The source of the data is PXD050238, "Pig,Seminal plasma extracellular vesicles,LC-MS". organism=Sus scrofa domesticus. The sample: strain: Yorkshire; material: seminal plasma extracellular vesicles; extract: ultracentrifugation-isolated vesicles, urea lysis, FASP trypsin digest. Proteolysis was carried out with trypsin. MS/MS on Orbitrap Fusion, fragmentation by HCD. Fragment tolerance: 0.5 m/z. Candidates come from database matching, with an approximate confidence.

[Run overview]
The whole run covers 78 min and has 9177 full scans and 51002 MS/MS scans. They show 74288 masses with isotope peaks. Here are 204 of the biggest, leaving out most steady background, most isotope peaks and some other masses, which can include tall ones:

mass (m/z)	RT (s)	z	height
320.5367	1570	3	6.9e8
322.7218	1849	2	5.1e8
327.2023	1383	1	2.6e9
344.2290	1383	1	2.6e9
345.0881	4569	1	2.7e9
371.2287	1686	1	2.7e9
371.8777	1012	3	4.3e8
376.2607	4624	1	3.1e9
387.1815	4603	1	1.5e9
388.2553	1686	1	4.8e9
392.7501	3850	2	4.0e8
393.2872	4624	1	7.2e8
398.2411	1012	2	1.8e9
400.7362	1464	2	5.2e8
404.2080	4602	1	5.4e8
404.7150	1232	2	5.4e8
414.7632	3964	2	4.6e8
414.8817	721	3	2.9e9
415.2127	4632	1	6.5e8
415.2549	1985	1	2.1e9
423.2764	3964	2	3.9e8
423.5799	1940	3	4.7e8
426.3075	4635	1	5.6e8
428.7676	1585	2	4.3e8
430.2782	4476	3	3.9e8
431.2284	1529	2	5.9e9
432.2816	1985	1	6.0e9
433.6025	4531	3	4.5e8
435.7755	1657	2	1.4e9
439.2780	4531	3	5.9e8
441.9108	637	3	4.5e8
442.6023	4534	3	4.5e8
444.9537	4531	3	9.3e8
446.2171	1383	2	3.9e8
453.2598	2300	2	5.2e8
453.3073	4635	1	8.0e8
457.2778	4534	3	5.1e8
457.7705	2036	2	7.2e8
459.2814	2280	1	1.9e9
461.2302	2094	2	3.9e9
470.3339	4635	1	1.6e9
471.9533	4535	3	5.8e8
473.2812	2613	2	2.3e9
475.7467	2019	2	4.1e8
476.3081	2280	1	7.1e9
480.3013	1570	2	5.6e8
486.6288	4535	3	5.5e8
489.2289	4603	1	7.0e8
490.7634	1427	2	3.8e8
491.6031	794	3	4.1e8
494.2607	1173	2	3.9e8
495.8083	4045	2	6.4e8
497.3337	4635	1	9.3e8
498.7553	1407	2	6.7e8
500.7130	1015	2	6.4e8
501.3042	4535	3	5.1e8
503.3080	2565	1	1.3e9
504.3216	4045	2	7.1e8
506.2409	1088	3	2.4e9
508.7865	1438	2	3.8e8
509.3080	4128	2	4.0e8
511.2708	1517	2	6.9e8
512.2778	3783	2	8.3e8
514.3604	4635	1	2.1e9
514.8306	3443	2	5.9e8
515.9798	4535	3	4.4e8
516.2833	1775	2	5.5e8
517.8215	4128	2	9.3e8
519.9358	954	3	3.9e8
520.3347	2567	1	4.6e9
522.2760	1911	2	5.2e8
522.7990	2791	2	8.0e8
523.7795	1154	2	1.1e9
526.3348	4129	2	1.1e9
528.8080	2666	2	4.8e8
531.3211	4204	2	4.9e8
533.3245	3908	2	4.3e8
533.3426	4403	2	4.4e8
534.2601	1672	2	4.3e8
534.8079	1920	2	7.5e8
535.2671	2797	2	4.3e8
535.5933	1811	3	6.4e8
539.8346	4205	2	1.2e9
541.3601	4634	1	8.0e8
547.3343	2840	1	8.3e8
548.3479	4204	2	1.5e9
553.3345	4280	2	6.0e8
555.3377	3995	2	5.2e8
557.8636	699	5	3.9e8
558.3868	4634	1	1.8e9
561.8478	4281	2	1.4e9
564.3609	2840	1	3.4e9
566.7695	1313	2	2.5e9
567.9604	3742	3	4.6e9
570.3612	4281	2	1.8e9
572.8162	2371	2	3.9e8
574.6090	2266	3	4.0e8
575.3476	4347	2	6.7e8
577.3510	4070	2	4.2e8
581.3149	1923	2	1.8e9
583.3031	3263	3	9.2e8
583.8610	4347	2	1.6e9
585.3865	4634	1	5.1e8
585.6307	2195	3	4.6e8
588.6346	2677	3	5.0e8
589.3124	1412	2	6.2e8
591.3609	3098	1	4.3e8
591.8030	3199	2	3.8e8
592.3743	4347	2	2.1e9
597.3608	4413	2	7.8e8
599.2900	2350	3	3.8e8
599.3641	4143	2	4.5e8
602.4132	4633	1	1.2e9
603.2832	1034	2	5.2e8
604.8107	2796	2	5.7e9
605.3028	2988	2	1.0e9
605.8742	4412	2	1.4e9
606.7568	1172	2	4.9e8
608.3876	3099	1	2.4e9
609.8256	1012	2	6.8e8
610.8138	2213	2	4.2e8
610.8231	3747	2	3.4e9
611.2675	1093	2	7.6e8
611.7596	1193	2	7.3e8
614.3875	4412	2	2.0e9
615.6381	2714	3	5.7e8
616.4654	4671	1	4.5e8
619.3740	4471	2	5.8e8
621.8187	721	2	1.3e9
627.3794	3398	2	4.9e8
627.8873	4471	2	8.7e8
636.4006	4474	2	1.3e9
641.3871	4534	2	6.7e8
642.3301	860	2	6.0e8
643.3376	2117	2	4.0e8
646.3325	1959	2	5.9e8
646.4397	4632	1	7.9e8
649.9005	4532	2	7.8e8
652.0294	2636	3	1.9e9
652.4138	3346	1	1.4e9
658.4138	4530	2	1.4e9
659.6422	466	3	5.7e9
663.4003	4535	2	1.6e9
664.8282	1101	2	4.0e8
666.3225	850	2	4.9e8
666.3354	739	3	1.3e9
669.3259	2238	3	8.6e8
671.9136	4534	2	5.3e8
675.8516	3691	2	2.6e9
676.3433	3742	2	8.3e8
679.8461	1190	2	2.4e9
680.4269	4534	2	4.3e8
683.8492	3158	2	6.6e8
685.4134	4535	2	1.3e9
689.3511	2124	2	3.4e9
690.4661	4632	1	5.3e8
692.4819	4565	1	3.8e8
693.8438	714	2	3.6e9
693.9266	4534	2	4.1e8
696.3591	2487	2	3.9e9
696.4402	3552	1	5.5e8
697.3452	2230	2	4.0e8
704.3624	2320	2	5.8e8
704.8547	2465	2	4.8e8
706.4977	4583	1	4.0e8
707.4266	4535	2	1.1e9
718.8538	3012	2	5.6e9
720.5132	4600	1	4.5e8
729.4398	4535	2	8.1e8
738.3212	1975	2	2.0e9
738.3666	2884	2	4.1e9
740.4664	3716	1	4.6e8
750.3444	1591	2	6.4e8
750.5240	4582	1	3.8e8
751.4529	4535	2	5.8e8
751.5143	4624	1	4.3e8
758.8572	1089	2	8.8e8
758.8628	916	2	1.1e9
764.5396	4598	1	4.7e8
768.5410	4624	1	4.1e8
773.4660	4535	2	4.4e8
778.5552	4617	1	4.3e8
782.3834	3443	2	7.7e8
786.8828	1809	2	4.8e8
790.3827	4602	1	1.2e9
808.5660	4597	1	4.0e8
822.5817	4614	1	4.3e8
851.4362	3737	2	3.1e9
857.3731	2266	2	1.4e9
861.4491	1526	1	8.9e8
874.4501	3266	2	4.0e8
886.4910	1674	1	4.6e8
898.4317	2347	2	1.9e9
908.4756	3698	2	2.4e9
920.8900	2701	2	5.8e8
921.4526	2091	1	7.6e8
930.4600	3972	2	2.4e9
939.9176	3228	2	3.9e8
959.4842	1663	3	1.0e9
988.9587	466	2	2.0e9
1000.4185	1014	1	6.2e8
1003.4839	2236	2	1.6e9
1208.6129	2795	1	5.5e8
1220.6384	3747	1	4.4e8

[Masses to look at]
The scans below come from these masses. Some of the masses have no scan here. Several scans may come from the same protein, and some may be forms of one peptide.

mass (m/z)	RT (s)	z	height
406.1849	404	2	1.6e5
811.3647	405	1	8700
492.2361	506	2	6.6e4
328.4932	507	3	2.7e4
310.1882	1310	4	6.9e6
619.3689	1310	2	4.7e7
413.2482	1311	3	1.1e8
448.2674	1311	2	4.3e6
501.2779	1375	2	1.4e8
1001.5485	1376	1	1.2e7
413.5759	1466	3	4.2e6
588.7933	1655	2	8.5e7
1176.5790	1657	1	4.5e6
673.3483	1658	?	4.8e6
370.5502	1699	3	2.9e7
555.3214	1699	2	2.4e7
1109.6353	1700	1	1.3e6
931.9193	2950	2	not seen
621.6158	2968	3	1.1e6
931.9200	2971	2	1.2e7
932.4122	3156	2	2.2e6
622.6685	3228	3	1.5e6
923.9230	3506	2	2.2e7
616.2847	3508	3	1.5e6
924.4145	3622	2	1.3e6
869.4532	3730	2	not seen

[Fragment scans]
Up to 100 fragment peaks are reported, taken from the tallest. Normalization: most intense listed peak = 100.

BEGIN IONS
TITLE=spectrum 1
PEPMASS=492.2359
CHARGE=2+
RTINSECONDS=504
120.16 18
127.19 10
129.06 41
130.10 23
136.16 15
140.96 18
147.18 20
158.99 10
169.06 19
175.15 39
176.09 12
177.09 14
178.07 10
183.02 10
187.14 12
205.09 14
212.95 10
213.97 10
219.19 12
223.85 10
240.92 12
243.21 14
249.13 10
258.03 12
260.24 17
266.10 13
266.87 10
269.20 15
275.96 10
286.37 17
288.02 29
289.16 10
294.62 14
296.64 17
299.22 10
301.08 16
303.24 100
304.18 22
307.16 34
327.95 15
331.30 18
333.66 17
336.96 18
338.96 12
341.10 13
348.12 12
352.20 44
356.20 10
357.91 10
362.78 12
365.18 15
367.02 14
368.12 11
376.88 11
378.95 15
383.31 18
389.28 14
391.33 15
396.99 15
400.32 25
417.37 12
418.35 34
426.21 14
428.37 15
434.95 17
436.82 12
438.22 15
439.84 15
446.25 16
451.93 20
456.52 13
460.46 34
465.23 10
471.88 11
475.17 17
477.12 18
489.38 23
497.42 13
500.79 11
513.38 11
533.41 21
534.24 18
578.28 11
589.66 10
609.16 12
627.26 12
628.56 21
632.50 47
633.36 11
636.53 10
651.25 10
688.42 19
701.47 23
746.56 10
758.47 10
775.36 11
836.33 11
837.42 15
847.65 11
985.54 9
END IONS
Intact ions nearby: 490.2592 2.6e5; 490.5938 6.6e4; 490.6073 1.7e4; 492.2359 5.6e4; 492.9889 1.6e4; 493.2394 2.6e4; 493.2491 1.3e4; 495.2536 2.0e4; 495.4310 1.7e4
Annotated peaks: 175.15 (y1 +R), 303.24 (y2 +K), 418.35 (y3 +D), 533.41 (y4 +D), 632.50 (y5 +V), 205.09 (b2 +M(ox)G), 352.20 (b3 +F), 400.32 (y3-H2O), 187.14 (b2-H2O), 177.09 (a2), 633.36 (y5 iso1)
Putative IDs:
1. M(ox)GFVDDKR (0.99)
Protein: Dipeptidyl peptidase 4 (DPP4, P22411)

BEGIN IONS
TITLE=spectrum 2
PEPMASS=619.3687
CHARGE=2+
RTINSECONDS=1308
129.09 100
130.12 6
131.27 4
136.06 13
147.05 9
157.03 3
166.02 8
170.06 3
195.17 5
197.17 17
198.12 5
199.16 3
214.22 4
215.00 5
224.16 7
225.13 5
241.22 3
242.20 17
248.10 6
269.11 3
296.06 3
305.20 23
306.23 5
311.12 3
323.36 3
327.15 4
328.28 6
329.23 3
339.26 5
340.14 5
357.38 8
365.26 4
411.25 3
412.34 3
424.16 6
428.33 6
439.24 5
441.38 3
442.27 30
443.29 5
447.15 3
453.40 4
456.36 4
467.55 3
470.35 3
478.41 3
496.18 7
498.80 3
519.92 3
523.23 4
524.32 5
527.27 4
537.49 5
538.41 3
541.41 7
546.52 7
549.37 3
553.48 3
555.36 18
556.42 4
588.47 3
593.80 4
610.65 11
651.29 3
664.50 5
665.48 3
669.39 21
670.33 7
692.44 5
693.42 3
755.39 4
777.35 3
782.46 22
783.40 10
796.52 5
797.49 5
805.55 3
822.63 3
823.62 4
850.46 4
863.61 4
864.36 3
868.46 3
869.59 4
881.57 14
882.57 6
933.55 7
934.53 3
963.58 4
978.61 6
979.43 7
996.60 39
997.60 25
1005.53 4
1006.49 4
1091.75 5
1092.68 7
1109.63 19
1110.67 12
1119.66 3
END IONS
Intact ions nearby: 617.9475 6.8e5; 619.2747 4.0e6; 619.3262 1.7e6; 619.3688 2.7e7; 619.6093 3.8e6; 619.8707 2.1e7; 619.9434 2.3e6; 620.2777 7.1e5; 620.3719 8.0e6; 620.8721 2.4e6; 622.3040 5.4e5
Annotated peaks: 147.05 (y1 +K), 248.10 (y2 +T), 305.20 (y3 +G), 442.27 (y4 +H), 555.36 (y5 +L), 669.39 (y6 +N), 782.46 (y7 +I), 881.57 (y8 +V), 996.60 (y9 +D), 1109.63 (y10 +L), 242.20 (b2 +KL), 456.36 (b4 +DV), 796.52 (b7 +INL), 933.55 (b8 +H), 129.09 (y1-H2O), 863.61 (y8-H2O), 978.61 (y9-H2O), 224.16 (b2-H2O), 339.26 (b3-H2O), 340.14 (b3-NH3), 439.24 (b4-NH3), 214.22 (a2), 428.33 (a4), 610.65 (p-H2O(2+)), 443.29 (y4 iso1), 556.42 (y5 iso1), 670.33 (y6 iso1), 783.40 (y7 iso1), 882.57 (y8 iso1), 934.53 (b8 iso1), 997.60 (y9 iso1), 1110.67 (y10 iso1)
Putative IDs:
1. KLDVINLHGTK (0.99)
Protein: Dipeptidyl peptidase 4 (DPP4, P22411)

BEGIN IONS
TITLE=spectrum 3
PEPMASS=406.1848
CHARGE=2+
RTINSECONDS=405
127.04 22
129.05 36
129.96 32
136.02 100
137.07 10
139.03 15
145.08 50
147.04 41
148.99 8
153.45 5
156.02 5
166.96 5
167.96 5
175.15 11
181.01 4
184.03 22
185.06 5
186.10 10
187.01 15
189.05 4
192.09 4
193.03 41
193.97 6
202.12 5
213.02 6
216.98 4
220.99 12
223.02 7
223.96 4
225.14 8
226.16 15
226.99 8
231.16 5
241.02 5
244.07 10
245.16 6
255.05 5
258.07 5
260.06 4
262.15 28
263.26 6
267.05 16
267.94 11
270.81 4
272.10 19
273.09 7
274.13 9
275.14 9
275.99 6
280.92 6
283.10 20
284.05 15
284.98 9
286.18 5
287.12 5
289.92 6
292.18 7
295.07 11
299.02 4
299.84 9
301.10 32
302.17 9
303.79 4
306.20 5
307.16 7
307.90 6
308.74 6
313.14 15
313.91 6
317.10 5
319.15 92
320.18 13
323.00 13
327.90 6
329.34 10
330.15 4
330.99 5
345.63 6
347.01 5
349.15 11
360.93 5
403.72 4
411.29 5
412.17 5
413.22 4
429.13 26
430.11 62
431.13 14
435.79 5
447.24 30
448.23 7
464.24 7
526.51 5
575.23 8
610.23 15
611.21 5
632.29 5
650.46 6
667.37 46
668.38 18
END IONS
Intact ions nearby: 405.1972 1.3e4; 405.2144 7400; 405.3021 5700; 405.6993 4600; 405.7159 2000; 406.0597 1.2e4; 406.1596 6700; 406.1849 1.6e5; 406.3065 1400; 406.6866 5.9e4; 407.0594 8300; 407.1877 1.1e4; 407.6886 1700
Annotated peaks: 147.04 (y1 +K), 262.15 (y2 +D), 319.15 (y3 +G), 447.24 (y4 +Q), 610.23 (y5 +Y), 667.37 (y6 +G), 145.08 (b2 +GS), 202.12 (b3 +G), 129.05 (y1-H2O), 127.04 (b2-H2O), 184.03 (b3-H2O), 136.02 (imm(Y)), 448.23 (y4 iso1), 611.21 (y5 iso1), 668.38 (y6 iso1)
Putative IDs:
1. GSGYQGDK (0.99)
Protein: Dipeptidyl peptidase 4 (DPP4, P22411)

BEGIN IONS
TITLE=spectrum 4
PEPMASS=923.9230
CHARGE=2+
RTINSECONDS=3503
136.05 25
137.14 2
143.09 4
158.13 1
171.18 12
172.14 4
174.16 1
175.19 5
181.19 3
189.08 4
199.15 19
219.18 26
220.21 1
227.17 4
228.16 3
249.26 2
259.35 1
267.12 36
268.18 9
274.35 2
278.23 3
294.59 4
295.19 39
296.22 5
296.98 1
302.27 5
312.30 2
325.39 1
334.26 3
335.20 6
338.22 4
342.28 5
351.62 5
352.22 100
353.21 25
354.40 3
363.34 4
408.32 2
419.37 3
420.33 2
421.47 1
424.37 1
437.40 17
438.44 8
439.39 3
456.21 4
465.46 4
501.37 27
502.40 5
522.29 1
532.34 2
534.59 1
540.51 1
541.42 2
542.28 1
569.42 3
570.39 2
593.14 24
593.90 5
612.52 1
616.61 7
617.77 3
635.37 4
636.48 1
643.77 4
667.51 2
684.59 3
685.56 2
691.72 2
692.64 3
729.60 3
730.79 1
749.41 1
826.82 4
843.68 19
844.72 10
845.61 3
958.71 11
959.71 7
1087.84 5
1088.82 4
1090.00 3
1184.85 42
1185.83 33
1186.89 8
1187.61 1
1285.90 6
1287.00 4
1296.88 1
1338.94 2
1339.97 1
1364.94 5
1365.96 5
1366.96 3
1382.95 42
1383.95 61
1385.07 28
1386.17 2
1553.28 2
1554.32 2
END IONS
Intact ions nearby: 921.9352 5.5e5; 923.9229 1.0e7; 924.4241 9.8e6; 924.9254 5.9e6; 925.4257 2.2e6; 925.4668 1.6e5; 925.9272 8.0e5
Annotated peaks: 175.19 (y1 +R), 501.37 (y3 +YY), 616.61 (y4 +D), 729.60 (y5 +L), 843.68 (y6 +N), 958.71 (y7 +D), 1087.84 (y8 +E), 1184.85 (y9 +P), 593.14 (y9(2+)), 1285.90 (y10 +T), 643.77 (y10(2+)), 1382.95 (y11 +P), 295.19 (b2 +YM), 352.22 (b3 +G), 465.46 (b4 +L), 1364.94 (y11-H2O), 1365.96 (y11-NH3), 334.26 (b3-H2O), 267.12 (a2), 437.40 (a4), 353.21 (b3 iso1), 502.40 (y3 iso1), 617.77 (y4 iso1), 730.79 (y5 iso1), 844.72 (y6 iso1), 959.71 (y7 iso1), 1088.82 (y8 iso1), 1185.83 (y9 iso1), 1287.00 (y10 iso1), 1366.96 (y11-NH3 iso1)
Putative IDs:
1. YMGLPTPEDNLDYYR (0.99)
Protein: Dipeptidyl peptidase 4 (DPP4, P22411)

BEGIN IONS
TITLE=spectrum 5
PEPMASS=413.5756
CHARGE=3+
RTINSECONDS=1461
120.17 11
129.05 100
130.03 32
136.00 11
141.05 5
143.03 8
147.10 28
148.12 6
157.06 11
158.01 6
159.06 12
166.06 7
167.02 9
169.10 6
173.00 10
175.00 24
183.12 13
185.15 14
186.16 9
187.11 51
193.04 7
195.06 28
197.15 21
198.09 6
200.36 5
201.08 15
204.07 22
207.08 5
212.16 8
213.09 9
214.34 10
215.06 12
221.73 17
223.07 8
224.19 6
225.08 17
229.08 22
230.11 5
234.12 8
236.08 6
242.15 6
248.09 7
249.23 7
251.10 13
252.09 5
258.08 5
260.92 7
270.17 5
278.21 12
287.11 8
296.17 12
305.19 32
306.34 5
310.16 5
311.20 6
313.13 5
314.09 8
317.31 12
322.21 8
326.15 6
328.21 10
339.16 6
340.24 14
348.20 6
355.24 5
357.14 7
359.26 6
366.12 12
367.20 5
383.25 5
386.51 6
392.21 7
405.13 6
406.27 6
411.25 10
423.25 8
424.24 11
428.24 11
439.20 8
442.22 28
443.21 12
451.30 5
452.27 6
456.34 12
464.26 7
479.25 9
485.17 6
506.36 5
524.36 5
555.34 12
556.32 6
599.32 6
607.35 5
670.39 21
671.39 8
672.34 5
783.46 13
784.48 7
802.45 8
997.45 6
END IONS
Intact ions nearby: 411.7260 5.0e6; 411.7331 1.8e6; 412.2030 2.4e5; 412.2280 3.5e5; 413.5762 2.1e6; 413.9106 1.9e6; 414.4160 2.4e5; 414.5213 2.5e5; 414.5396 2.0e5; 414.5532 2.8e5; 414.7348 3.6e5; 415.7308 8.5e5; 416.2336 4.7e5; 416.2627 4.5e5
Against scan 2, this peptide measures about 0.98 Da heavier. Shared peaks include scan 2's b2, b4, y1, y2, y3, y4 and y5.
Annotated peaks: 147.10 (y1 +K), 248.09 (y2 +T), 305.19 (y3 +G), 442.22 (y4 +H), 221.73 (y4(2+)), 555.34 (y5 +L), 278.21 (y5(2+)), 670.39 (y6 +N(deam)), 783.46 (y7 +I), 392.21 (y7(2+)), 997.45 (y9 +DV), 242.15 (b2 +KL), 357.14 (b3 +D), 456.34 (b4 +V), 129.05 (y1-H2O), 424.24 (y4-H2O), 340.24 (b3-NH3), 443.21 (y4 iso1), 671.39 (y6 iso1), 784.48 (y7 iso1)
Putative IDs:
1. KLDVIN(deam)LHGTK (0.98)
Protein: Dipeptidyl peptidase 4 (DPP4, P22411)

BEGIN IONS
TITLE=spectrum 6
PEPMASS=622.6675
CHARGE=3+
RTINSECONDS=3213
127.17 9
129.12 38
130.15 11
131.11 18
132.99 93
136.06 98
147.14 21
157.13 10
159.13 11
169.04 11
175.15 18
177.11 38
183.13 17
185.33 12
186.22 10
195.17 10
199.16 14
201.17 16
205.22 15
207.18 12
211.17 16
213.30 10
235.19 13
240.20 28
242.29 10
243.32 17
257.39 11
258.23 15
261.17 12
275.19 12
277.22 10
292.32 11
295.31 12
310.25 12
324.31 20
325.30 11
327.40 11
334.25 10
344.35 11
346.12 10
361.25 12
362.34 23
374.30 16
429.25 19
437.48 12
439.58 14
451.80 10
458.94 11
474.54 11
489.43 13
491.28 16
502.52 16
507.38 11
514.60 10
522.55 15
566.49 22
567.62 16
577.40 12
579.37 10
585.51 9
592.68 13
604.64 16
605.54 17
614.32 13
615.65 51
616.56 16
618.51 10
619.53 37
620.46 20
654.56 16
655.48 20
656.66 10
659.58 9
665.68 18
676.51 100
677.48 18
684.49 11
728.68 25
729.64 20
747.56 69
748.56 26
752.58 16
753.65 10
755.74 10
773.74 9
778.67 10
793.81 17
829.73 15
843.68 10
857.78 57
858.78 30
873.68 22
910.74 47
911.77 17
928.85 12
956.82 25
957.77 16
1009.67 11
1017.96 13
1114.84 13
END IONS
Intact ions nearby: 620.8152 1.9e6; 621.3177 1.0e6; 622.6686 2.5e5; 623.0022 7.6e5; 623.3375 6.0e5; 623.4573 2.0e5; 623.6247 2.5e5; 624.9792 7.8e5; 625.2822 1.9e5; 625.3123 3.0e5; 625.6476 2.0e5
Annotated peaks: 362.34 (y3 +SQK), 522.55 (y4 +C(cam)), 619.53 (y5 +P), 676.51 (y6 +G), 747.56 (y7 +A), 910.74 (y8 +Y), 1009.67 (y9 +V), 292.32 (b2 +KY), 502.52 (b4 +PL), 615.65 (b5 +L), 728.68 (b6 +I), 857.78 (b7 +E), 956.82 (b8 +V), 257.39 (y2-H2O), 474.54 (a4), 829.73 (a7), 616.56 (b5 iso1), 677.48 (y6 iso1), 748.56 (y7 iso1), 858.78 (b7 iso1), 911.77 (y8 iso1), 957.77 (b8 iso1)
Putative IDs:
1. KYPLLIEVYAGPC(cam)SQK (0.99)
Protein: Dipeptidyl peptidase 4 (DPP4, P22411)

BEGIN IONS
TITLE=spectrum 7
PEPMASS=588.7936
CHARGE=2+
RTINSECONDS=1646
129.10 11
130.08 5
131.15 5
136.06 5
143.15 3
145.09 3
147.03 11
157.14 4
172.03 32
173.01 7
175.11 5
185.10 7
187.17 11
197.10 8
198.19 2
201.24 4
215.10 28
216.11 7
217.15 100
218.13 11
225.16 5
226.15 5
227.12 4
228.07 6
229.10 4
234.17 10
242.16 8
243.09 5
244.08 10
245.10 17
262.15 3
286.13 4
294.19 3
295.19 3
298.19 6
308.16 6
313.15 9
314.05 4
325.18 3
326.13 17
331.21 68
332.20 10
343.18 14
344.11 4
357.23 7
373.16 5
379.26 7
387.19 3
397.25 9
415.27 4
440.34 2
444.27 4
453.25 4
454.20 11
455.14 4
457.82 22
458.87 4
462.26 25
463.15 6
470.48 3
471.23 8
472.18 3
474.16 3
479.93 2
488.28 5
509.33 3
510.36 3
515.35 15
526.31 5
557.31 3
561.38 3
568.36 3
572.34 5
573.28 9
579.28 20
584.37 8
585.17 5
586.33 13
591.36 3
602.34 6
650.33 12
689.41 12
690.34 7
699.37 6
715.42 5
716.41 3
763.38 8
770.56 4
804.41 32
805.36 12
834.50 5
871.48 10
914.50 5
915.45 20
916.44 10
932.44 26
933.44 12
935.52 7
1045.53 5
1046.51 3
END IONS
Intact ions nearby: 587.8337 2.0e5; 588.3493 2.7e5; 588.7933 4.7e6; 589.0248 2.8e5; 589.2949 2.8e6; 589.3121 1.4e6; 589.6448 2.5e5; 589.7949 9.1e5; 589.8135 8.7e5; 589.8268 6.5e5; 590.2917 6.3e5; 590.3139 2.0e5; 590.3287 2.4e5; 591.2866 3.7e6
Annotated peaks: 147.03 (y1 +K), 234.17 (y2 +S), 331.21 (y3 +P), 462.26 (y4 +M), 689.41 (y6 +VQ), 804.41 (y7 +D), 932.44 (y8 +Q), 1045.53 (y9 +L), 245.10 (b2 +ML), 373.16 (b3 +Q), 488.28 (b4 +D), 715.42 (b6 +VQ), 129.10 (y1-H2O), 313.15 (y3-H2O), 444.27 (y4-H2O), 572.34 (y5-H2O), 573.28 (y5-NH3), 914.50 (y8-H2O), 457.82 (y8-H2O(2+)), 471.23 (b4-NH3), 217.15 (a2), 915.45 (y8-NH3 or a8), 463.15 (y4 iso1), 690.34 (y6 iso1), 805.36 (y7 iso1), 933.44 (y8 iso1), 1046.51 (y9 iso1)
Putative IDs:
1. MLQDVQMPSK (0.99)
Protein: Dipeptidyl peptidase 4 (DPP4, P22411)

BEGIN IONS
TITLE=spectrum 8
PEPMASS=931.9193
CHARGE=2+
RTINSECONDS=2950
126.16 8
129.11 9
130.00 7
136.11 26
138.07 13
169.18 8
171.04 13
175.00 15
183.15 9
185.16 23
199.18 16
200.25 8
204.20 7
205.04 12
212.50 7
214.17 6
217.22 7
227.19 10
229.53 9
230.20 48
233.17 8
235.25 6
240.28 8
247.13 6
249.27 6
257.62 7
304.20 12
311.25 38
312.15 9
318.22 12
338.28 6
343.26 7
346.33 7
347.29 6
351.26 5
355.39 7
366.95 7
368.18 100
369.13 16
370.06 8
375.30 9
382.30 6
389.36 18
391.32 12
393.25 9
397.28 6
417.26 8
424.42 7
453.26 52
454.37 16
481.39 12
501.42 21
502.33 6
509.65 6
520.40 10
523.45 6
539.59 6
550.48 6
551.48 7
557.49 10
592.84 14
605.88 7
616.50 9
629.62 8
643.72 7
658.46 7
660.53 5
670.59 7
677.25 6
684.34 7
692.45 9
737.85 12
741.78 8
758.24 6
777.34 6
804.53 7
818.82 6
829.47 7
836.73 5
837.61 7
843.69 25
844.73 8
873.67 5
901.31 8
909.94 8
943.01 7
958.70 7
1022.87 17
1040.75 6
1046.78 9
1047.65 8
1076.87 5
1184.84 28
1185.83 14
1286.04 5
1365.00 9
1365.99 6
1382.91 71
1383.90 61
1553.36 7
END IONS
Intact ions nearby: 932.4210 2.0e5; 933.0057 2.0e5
Against scan 4, this peptide measures about 15.99 Da heavier. Recurring here: that scan's y3, y4, y6, y7, y9, y9(2+) and y11. Shifted by that mass: that scan's b2 to 311.25, b3 to 368.18, b4 to 481.39.
Annotated peaks: 338.28 (y2 +YR), 501.42 (y3 +Y), 616.50 (y4 +D), 843.69 (y6 +NL), 958.70 (y7 +D), 1184.84 (y9 +PE), 592.84 (y9(2+)), 1382.91 (y11 +PT), 311.25 (b2 +YM(ox)), 368.18 (b3 +G), 481.39 (b4 +L), 453.26 (a4), 550.48 (a5), 369.13 (b3 iso1), 502.33 (y3 iso1), 844.73 (y6 iso1), 1185.83 (y9 iso1), 1383.90 (y11 iso1)
Putative IDs:
1. YM(ox)GLPTPEDNLDYYR (0.99)
Protein: Dipeptidyl peptidase 4 (DPP4, P22411)

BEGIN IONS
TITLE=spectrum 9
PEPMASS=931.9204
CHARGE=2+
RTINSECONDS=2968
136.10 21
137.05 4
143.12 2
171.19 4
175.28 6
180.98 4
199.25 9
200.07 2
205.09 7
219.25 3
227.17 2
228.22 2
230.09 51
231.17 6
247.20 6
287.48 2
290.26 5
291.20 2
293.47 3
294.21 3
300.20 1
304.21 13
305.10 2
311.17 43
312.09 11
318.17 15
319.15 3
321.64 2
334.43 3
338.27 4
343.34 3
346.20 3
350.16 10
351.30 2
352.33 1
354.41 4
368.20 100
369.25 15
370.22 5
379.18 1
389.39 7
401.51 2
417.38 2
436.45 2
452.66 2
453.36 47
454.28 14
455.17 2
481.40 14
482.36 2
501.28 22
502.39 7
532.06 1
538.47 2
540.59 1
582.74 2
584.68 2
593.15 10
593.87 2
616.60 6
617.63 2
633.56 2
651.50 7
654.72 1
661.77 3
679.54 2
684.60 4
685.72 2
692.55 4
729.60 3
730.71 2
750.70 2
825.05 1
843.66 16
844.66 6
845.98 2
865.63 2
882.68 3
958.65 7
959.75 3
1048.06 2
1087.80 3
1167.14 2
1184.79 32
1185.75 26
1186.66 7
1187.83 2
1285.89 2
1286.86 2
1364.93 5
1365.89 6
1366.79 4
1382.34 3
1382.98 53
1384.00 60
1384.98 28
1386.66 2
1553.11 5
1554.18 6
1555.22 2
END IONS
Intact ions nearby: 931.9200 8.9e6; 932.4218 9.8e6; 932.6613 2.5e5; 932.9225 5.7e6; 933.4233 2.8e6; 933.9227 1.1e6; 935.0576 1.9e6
Same precursor as scan 8 and at about the same time. Shared peaks include that scan's y2, y3, y4, y6, y7, y9, y9(2+) and y11.
Annotated peaks: 175.28 (y1 +R), 338.27 (y2 +Y), 501.28 (y3 +Y), 616.60 (y4 +D), 729.60 (y5 +L), 843.66 (y6 +N), 958.65 (y7 +D), 1087.80 (y8 +E), 1184.79 (y9 +P), 593.15 (y9(2+)), 1285.89 (y10 +T), 1382.98 (y11 +P), 311.17 (b2 +YM(ox)), 368.20 (b3 +G), 481.40 (b4 +L), 1365.89 (y11-NH3), 350.16 (b3-H2O), 453.36 (a4), 651.50 (a6), 351.30 (b3-H2O iso1), 369.25 (b3 iso1), 482.36 (b4 iso1), 502.39 (y3 iso1), 617.63 (y4 iso1), 844.66 (y6 iso1), 959.75 (y7 iso1), 1185.75 (y9 iso1), 1286.86 (y10 iso1), 1366.79 (y11-NH3 iso1)
Putative IDs:
1. YM(ox)GLPTPEDNLDYYR (0.99)
Protein: Dipeptidyl peptidase 4 (DPP4, P22411)

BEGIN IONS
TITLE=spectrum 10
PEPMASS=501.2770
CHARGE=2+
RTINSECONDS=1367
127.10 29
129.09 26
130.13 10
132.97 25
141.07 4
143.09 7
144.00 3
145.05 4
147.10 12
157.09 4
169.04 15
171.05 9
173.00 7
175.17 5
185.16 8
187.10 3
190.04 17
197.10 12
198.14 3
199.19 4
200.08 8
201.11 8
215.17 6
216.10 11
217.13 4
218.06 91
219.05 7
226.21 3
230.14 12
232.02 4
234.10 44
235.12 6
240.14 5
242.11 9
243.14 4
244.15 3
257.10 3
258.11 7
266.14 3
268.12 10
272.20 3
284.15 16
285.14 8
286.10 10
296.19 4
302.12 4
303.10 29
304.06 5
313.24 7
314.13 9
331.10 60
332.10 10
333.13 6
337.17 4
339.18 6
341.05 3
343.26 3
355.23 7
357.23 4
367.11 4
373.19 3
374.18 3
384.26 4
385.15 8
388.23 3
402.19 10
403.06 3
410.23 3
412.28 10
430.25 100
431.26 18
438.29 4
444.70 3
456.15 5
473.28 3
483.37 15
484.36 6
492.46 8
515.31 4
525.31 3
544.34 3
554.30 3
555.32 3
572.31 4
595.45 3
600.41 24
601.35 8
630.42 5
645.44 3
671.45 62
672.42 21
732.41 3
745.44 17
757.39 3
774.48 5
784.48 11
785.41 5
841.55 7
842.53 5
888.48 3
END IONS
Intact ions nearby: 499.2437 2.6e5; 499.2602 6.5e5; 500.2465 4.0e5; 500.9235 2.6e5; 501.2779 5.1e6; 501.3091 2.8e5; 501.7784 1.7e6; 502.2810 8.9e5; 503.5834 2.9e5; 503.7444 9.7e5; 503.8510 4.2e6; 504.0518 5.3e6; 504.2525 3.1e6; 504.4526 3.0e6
Annotated peaks: 147.10 (y1 +K), 234.10 (y2 +S), 430.25 (y4 +PV), 600.41 (y6 +VA), 671.45 (y7 +A), 784.48 (y8 +I), 841.55 (y9 +G), 218.06 (b2 +C(cam)G), 331.10 (b3 +I), 402.19 (b4 +A), 572.31 (b6 +VA), 129.09 (y1-H2O), 216.10 (y2-H2O), 200.08 (b2-H2O), 554.30 (b6-H2O), 132.97 (a1), 190.04 (a2), 303.10 (a3), 412.28 (y4-H2O or y9-H2O(2+)), 483.37 (y5-H2O or b5-H2O), 492.46 (p-H2O(2+)), 403.06 (b4 iso1), 431.26 (y4 iso1), 601.35 (y6 iso1), 672.42 (y7 iso1), 785.41 (y8 iso1), 842.53 (y9 iso1)
Putative IDs:
1. C(cam)GIAVAPVSK (0.99)
Protein: Dipeptidyl peptidase 4 (DPP4, P22411)

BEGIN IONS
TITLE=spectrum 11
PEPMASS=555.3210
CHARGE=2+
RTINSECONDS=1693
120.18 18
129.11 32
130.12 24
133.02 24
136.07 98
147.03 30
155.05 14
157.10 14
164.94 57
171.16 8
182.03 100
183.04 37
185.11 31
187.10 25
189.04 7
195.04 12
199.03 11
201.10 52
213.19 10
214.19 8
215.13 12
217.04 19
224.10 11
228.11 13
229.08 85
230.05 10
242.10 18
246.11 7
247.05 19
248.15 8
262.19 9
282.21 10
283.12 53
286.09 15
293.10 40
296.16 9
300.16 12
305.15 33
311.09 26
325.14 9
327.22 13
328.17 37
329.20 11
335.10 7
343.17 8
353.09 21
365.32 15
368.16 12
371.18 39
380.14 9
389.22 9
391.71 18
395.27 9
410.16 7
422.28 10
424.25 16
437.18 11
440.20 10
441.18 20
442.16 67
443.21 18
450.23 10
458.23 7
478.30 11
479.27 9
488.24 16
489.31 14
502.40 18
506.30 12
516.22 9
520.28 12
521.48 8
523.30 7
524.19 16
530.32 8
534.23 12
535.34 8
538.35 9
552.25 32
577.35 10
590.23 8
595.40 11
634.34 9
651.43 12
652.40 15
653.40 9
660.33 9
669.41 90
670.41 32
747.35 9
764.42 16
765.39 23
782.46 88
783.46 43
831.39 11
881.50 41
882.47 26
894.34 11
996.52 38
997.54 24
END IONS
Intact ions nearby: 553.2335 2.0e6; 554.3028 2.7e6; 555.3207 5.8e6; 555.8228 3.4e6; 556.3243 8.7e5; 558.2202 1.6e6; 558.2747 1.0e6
Against scan 2, the neutral mass is about 128.10 Da lighter. Shared peaks include scan 2's y1, y2, y3, y4, y6, y7, y8 and y9. Moved by the same mass: scan 2's b4 to 328.17 (b3 here).
Annotated peaks: 147.03 (y1 +K), 248.15 (y2 +T), 305.15 (y3 +G), 442.16 (y4 +H), 669.41 (y6 +NL), 335.10 (y6(2+)), 782.46 (y7 +I), 391.71 (y7(2+)), 881.50 (y8 +V), 996.52 (y9 +D), 229.08 (b2 +LD), 328.17 (b3 +V), 441.18 (b4 +I), 129.11 (y1-H2O), 764.42 (y7-H2O), 765.39 (y7-NH3), 201.10 (a2), 300.16 (a3), 424.25 (y4-H2O or b4-NH3), 443.21 (y4 iso1), 670.41 (y6 iso1), 783.46 (y7 iso1), 882.47 (y8 iso1), 997.54 (y9 iso1)
Putative IDs:
1. LDVINLHGTK (0.99)
Protein: Dipeptidyl peptidase 4 (DPP4, P22411)

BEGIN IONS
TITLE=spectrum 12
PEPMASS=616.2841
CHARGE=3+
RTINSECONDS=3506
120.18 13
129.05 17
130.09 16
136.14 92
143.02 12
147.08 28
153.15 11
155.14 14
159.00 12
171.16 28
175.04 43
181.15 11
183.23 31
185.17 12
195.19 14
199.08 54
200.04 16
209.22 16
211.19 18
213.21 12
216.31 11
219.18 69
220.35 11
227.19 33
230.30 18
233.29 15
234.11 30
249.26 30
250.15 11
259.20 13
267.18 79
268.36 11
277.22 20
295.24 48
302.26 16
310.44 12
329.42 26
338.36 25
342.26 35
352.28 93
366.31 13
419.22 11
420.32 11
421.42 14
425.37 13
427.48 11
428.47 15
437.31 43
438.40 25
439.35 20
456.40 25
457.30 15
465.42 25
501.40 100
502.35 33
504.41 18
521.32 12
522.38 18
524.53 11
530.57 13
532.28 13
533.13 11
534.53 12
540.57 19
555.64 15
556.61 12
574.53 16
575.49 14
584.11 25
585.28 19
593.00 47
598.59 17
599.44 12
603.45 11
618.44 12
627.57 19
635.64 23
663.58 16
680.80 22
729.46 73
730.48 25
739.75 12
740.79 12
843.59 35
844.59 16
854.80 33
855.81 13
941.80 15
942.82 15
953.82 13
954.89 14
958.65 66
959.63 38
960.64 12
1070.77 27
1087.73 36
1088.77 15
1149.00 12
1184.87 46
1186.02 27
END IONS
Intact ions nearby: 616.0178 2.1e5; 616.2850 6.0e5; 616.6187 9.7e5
Same neutral mass as scan 4, at another charge and at about the same time. Recurring here: scan 4's y1, y3, y5, y6, y7, y8, y9 and y9(2+).
Annotated peaks: 175.04 (y1 +R), 338.36 (y2 +Y), 501.40 (y3 +Y), 729.46 (y5 +LD), 843.59 (y6 +N), 958.65 (y7 +D), 1087.73 (y8 +E), 1184.87 (y9 +P), 593.00 (y9(2+)), 295.24 (b2 +YM), 352.28 (b3 +G), 465.42 (b4 +L), 663.58 (b6 +PT), 277.22 (b2-H2O), 267.18 (a2), 136.14 (imm(Y)), 502.35 (y3 iso1), 730.48 (y5 iso1), 844.59 (y6 iso1), 959.63 (y7 iso1), 1088.77 (y8 iso1), 1186.02 (y9 iso1)
Putative IDs:
1. YMGLPTPEDNLDYYR (0.99)
Protein: Dipeptidyl peptidase 4 (DPP4, P22411)

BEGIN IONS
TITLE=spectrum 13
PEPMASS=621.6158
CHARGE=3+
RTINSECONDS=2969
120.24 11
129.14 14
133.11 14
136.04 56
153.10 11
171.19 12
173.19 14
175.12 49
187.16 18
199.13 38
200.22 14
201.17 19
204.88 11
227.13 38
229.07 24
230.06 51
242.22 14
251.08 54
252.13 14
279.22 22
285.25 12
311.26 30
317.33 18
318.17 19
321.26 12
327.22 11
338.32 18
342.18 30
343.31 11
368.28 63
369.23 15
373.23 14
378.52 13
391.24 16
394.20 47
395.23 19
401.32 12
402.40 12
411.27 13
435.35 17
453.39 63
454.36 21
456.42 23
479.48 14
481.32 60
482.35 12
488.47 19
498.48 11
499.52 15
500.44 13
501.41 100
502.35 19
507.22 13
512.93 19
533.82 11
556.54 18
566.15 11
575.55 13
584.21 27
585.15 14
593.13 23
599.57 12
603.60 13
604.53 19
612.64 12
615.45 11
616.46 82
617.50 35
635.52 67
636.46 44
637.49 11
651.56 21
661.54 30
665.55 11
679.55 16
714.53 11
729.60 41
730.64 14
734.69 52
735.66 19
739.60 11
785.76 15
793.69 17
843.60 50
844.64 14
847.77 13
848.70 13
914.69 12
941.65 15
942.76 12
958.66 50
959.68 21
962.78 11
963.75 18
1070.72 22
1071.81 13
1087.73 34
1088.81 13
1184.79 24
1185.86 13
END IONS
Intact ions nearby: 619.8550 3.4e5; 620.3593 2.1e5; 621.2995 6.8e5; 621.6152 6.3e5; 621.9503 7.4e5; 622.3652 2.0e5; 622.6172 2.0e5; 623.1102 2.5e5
The same neutral mass as scan 9, in a different charge state and at about the same time. The peaks in common include that scan's y3, y4, y5, y6, y7, y8, y9 and y9(2+).
Annotated peaks: 175.12 (y1 +R), 338.32 (y2 +Y), 501.41 (y3 +Y), 616.46 (y4 +D), 729.60 (y5 +L), 843.60 (y6 +N), 958.66 (y7 +D), 1087.73 (y8 +E), 1184.79 (y9 +P), 593.13 (y9(2+)), 311.26 (b2 +YM(ox)), 368.28 (b3 +G), 481.32 (b4 +L), 679.55 (b6 +PT), 453.39 (b8(2+) +PE), 661.54 (b6-H2O), 136.04 (imm(Y)), 369.23 (b3 iso1), 482.35 (b4 iso1), 502.35 (y3 iso1), 617.50 (y4 iso1), 730.64 (y5 iso1), 844.64 (y6 iso1), 959.68 (y7 iso1), 1088.81 (y8 iso1), 1185.86 (y9 iso1)
Putative IDs:
1. YM(ox)GLPTPEDNLDYYR (0.99)
Protein: Dipeptidyl peptidase 4 (DPP4, P22411)

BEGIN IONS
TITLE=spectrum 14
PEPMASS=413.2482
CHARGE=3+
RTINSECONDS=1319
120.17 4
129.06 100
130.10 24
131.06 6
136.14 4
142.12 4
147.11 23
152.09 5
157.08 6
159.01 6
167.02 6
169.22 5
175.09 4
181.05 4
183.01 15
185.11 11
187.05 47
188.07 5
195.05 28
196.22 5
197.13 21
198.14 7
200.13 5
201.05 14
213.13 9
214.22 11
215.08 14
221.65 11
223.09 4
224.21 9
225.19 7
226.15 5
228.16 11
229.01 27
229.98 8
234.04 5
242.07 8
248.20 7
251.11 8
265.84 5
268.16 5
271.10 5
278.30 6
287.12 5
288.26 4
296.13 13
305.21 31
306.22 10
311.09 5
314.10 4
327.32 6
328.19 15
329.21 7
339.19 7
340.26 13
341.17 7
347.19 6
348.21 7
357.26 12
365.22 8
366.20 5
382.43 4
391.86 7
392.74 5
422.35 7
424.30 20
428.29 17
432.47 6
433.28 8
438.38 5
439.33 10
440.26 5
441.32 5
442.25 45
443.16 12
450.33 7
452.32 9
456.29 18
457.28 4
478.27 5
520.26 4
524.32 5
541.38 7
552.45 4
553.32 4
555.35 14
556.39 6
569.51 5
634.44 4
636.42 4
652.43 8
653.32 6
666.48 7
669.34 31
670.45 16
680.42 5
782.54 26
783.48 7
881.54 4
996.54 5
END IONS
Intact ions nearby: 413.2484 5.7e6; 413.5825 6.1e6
The same neutral mass as scan 2, at another charge and at about the same time. The peaks in common include that scan's y1, y2, y3, y4, y6, y7, y8 and y9.
Annotated peaks: 147.11 (y1 +K), 248.20 (y2 +T), 305.21 (y3 +G), 442.25 (y4 +H), 221.65 (y4(2+)), 278.30 (y5(2+) +L), 669.34 (y6 +N), 782.54 (y7 +I), 391.86 (y7(2+)), 881.54 (y8 +V), 996.54 (y9 +D), 357.26 (b3 +KLD), 456.29 (b4 +V), 229.01 (b4(2+)), 129.06 (y1-H2O), 424.30 (y4-H2O), 224.21 (b2-H2O), 339.19 (b3-H2O), 340.26 (b3-NH3), 439.33 (b4-NH3), 214.22 (a2), 428.29 (a4), 555.35 (y5 or y10(2+)), 443.16 (y4 iso1), 457.28 (b4 iso1), 670.45 (y6 iso1), 783.48 (y7 iso1)
Putative IDs:
1. KLDVINLHGTK (0.99)
Protein: Dipeptidyl peptidase 4 (DPP4, P22411)

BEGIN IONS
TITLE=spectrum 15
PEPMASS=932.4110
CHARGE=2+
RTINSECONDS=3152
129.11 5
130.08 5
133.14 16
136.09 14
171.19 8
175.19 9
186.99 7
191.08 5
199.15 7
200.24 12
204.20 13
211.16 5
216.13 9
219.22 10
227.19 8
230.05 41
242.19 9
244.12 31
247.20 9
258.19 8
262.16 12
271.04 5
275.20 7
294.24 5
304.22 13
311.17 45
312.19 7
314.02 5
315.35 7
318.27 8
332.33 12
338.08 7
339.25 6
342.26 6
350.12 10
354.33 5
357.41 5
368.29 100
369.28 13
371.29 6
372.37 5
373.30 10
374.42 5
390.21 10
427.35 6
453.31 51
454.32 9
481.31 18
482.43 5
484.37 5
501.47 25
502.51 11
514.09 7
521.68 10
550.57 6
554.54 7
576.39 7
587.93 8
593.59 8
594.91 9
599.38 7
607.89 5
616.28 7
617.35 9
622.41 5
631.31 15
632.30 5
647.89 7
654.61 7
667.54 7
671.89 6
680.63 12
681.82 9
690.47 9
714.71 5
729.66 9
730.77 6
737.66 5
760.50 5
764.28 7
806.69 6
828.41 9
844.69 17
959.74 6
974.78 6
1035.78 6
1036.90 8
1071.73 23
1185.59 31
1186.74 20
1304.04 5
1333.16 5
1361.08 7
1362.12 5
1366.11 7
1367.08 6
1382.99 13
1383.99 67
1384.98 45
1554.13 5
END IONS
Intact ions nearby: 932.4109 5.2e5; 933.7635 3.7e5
Against scan 9, the neutral mass is about 0.98 Da heavier. The peaks in common include scan 9's b2, b3, b4, y1, y3, y4, y5 and y9(2+).
Annotated peaks: 175.19 (y1 +R), 501.47 (y3 +YY), 616.28 (y4 +D), 729.66 (y5 +L), 844.69 (y6 +N(deam)), 959.74 (y7 +D), 1185.59 (y9 +PE), 593.59 (y9(2+)), 1383.99 (y11 +PT), 311.17 (b2 +YM(ox)), 368.29 (b3 +G), 481.31 (b4 +L), 484.37 (y3-NH3), 599.38 (y4-NH3), 350.12 (b3-H2O), 453.31 (a4), 369.28 (b3 iso1), 482.43 (b4 iso1), 502.51 (y3 iso1), 1186.74 (y9 iso1), 1384.98 (y11 iso1)
Putative IDs:
1. YM(ox)GLPTPEDN(deam)LDYYR (0.95)
Protein: Dipeptidyl peptidase 4 (DPP4, P22411)

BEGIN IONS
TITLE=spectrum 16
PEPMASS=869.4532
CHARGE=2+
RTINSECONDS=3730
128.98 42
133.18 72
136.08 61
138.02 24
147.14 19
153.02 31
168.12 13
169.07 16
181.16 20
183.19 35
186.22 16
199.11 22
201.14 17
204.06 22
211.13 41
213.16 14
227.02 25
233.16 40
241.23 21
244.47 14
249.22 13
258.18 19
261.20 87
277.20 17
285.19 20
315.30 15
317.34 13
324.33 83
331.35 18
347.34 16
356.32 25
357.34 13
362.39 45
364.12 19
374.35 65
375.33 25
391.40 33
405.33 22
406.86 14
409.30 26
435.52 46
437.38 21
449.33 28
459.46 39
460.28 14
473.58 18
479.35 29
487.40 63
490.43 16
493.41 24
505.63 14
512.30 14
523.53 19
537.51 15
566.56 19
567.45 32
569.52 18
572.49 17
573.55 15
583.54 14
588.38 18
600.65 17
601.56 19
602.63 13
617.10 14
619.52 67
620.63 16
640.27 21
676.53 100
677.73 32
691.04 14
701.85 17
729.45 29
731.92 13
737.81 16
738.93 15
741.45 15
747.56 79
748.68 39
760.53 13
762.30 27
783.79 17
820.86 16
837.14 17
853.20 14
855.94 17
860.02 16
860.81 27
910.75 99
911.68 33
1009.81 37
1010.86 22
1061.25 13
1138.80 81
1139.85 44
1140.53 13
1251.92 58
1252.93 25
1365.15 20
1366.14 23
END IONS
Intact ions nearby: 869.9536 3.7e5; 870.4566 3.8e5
Against scan 6, the neutral mass is about 128.09 Da lighter. Recurring here: scan 6's y3, y5, y6, y7, y8 and y9. Moved by the same mass: that scan's b4 to 374.35 (b3 here), b5 to 487.40 (b4 here), b6 to 600.65 (b5 here).
Annotated peaks: 147.14 (y1 +K), 362.39 (y3 +SQ), 619.52 (y5 +PC(cam)), 676.53 (y6 +G), 747.56 (y7 +A), 910.75 (y8 +Y), 1009.81 (y9 +V), 505.63 (y9(2+)), 1138.80 (y10 +E), 1251.92 (y11 +I), 261.20 (b2 +YP), 374.35 (b3 +L), 487.40 (b4 +L), 600.65 (b5 +I), 601.56 (y5-H2O), 356.32 (b3-H2O), 233.16 (a2), 459.46 (a4), 572.49 (a5), 729.45 (b6 or y7-H2O), 860.81 (p-H2O(2+)), 620.63 (y5 iso1), 748.68 (y7 iso1), 911.68 (y8 iso1), 1010.86 (y9 iso1), 1139.85 (y10 iso1), 1252.93 (y11 iso1)
Putative IDs:
1. YPLLIEVYAGPC(cam)SQK (0.99)
Protein: Dipeptidyl peptidase 4 (DPP4, P22411)

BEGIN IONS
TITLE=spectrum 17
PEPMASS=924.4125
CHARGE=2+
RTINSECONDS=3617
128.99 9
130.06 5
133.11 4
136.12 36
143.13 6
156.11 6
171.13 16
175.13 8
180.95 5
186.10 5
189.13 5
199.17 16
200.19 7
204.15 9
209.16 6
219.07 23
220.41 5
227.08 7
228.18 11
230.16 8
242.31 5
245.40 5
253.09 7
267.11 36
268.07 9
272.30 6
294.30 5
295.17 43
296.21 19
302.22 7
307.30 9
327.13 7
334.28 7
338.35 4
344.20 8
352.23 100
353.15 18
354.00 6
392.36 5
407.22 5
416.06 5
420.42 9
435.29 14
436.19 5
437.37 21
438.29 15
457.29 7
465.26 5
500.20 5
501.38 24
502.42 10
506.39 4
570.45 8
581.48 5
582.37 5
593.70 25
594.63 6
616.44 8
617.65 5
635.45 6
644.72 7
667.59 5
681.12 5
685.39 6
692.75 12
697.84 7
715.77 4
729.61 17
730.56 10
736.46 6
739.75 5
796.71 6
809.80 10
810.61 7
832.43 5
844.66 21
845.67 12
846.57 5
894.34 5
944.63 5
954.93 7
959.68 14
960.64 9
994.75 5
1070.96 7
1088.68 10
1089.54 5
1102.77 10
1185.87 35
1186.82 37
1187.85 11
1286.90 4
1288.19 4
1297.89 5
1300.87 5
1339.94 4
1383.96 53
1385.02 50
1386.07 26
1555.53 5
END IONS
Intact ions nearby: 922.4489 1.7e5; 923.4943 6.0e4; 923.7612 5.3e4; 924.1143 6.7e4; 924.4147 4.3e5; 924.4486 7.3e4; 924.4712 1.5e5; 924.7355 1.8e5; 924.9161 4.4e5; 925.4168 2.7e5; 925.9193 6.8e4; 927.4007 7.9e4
Compared with scan 4, the neutral mass is about 0.98 Da heavier. Recurring here: scan 4's b2, b3, y3, y4 and y5.
Annotated peaks: 338.35 (y2 +YR), 501.38 (y3 +Y), 616.44 (y4 +D), 729.61 (y5 +L), 844.66 (y6 +N(deam)), 959.68 (y7 +D), 1088.68 (y8 +E), 1185.87 (y9 +P), 593.70 (y9(2+)), 1286.90 (y10 +T), 1383.96 (y11 +P), 692.75 (y11(2+)), 295.17 (b2 +YM), 352.23 (b3 +G), 334.28 (b3-H2O), 1102.77 (b10-NH3), 267.11 (a2), 437.37 (a4), 353.15 (b3 iso1), 502.42 (y3 iso1), 730.56 (y5 iso1), 845.67 (y6 iso1), 960.64 (y7 iso1), 1089.54 (y8 iso1), 1385.02 (y11 iso1)
Putative IDs:
1. YMGLPTPEDN(deam)LDYYR (0.98)
Protein: Dipeptidyl peptidase 4 (DPP4, P22411)

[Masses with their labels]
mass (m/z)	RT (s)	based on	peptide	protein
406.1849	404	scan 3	GSGYQGDK	DPP4
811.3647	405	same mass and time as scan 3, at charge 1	GSGYQGDK	DPP4
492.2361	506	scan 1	M(ox)GFVDDKR	DPP4
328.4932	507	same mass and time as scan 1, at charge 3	M(ox)GFVDDKR	DPP4
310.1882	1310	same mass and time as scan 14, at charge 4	KLDVINLHGTK	DPP4
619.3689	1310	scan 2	KLDVINLHGTK	DPP4
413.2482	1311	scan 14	KLDVINLHGTK	DPP4
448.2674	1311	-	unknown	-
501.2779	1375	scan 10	C(cam)GIAVAPVSK	DPP4
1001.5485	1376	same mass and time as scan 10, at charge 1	C(cam)GIAVAPVSK	DPP4
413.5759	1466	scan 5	KLDVIN(deam)LHGTK	DPP4
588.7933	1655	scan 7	MLQDVQMPSK	DPP4
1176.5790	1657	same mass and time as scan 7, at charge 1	MLQDVQMPSK	DPP4
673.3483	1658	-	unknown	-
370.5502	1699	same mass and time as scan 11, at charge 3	LDVINLHGTK	DPP4
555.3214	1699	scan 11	LDVINLHGTK	DPP4
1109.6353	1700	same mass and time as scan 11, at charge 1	LDVINLHGTK	DPP4
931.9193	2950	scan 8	YM(ox)GLPTPEDNLDYYR	DPP4
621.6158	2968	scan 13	YM(ox)GLPTPEDNLDYYR	DPP4
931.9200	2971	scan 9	YM(ox)GLPTPEDNLDYYR	DPP4
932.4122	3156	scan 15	YM(ox)GLPTPEDN(deam)LDYYR	DPP4
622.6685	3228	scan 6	KYPLLIEVYAGPC(cam)SQK	DPP4
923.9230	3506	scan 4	YMGLPTPEDNLDYYR	DPP4
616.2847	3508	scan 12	YMGLPTPEDNLDYYR	DPP4
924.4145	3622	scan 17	YMGLPTPEDN(deam)LDYYR	DPP4
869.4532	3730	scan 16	YPLLIEVYAGPC(cam)SQK	DPP4

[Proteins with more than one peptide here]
- Scans 1, 2, 3, 4, 5, 6, 7, 8, 9, 10, 11, 12, 13, 14, 15, 16 and 17: 9 peptides of Dipeptidyl peptidase 4 (DPP4, P22411). These scans cover residues 503-523, 539-554, 582-589, 616-623, 649-658 and 670-684 of its 766 residues.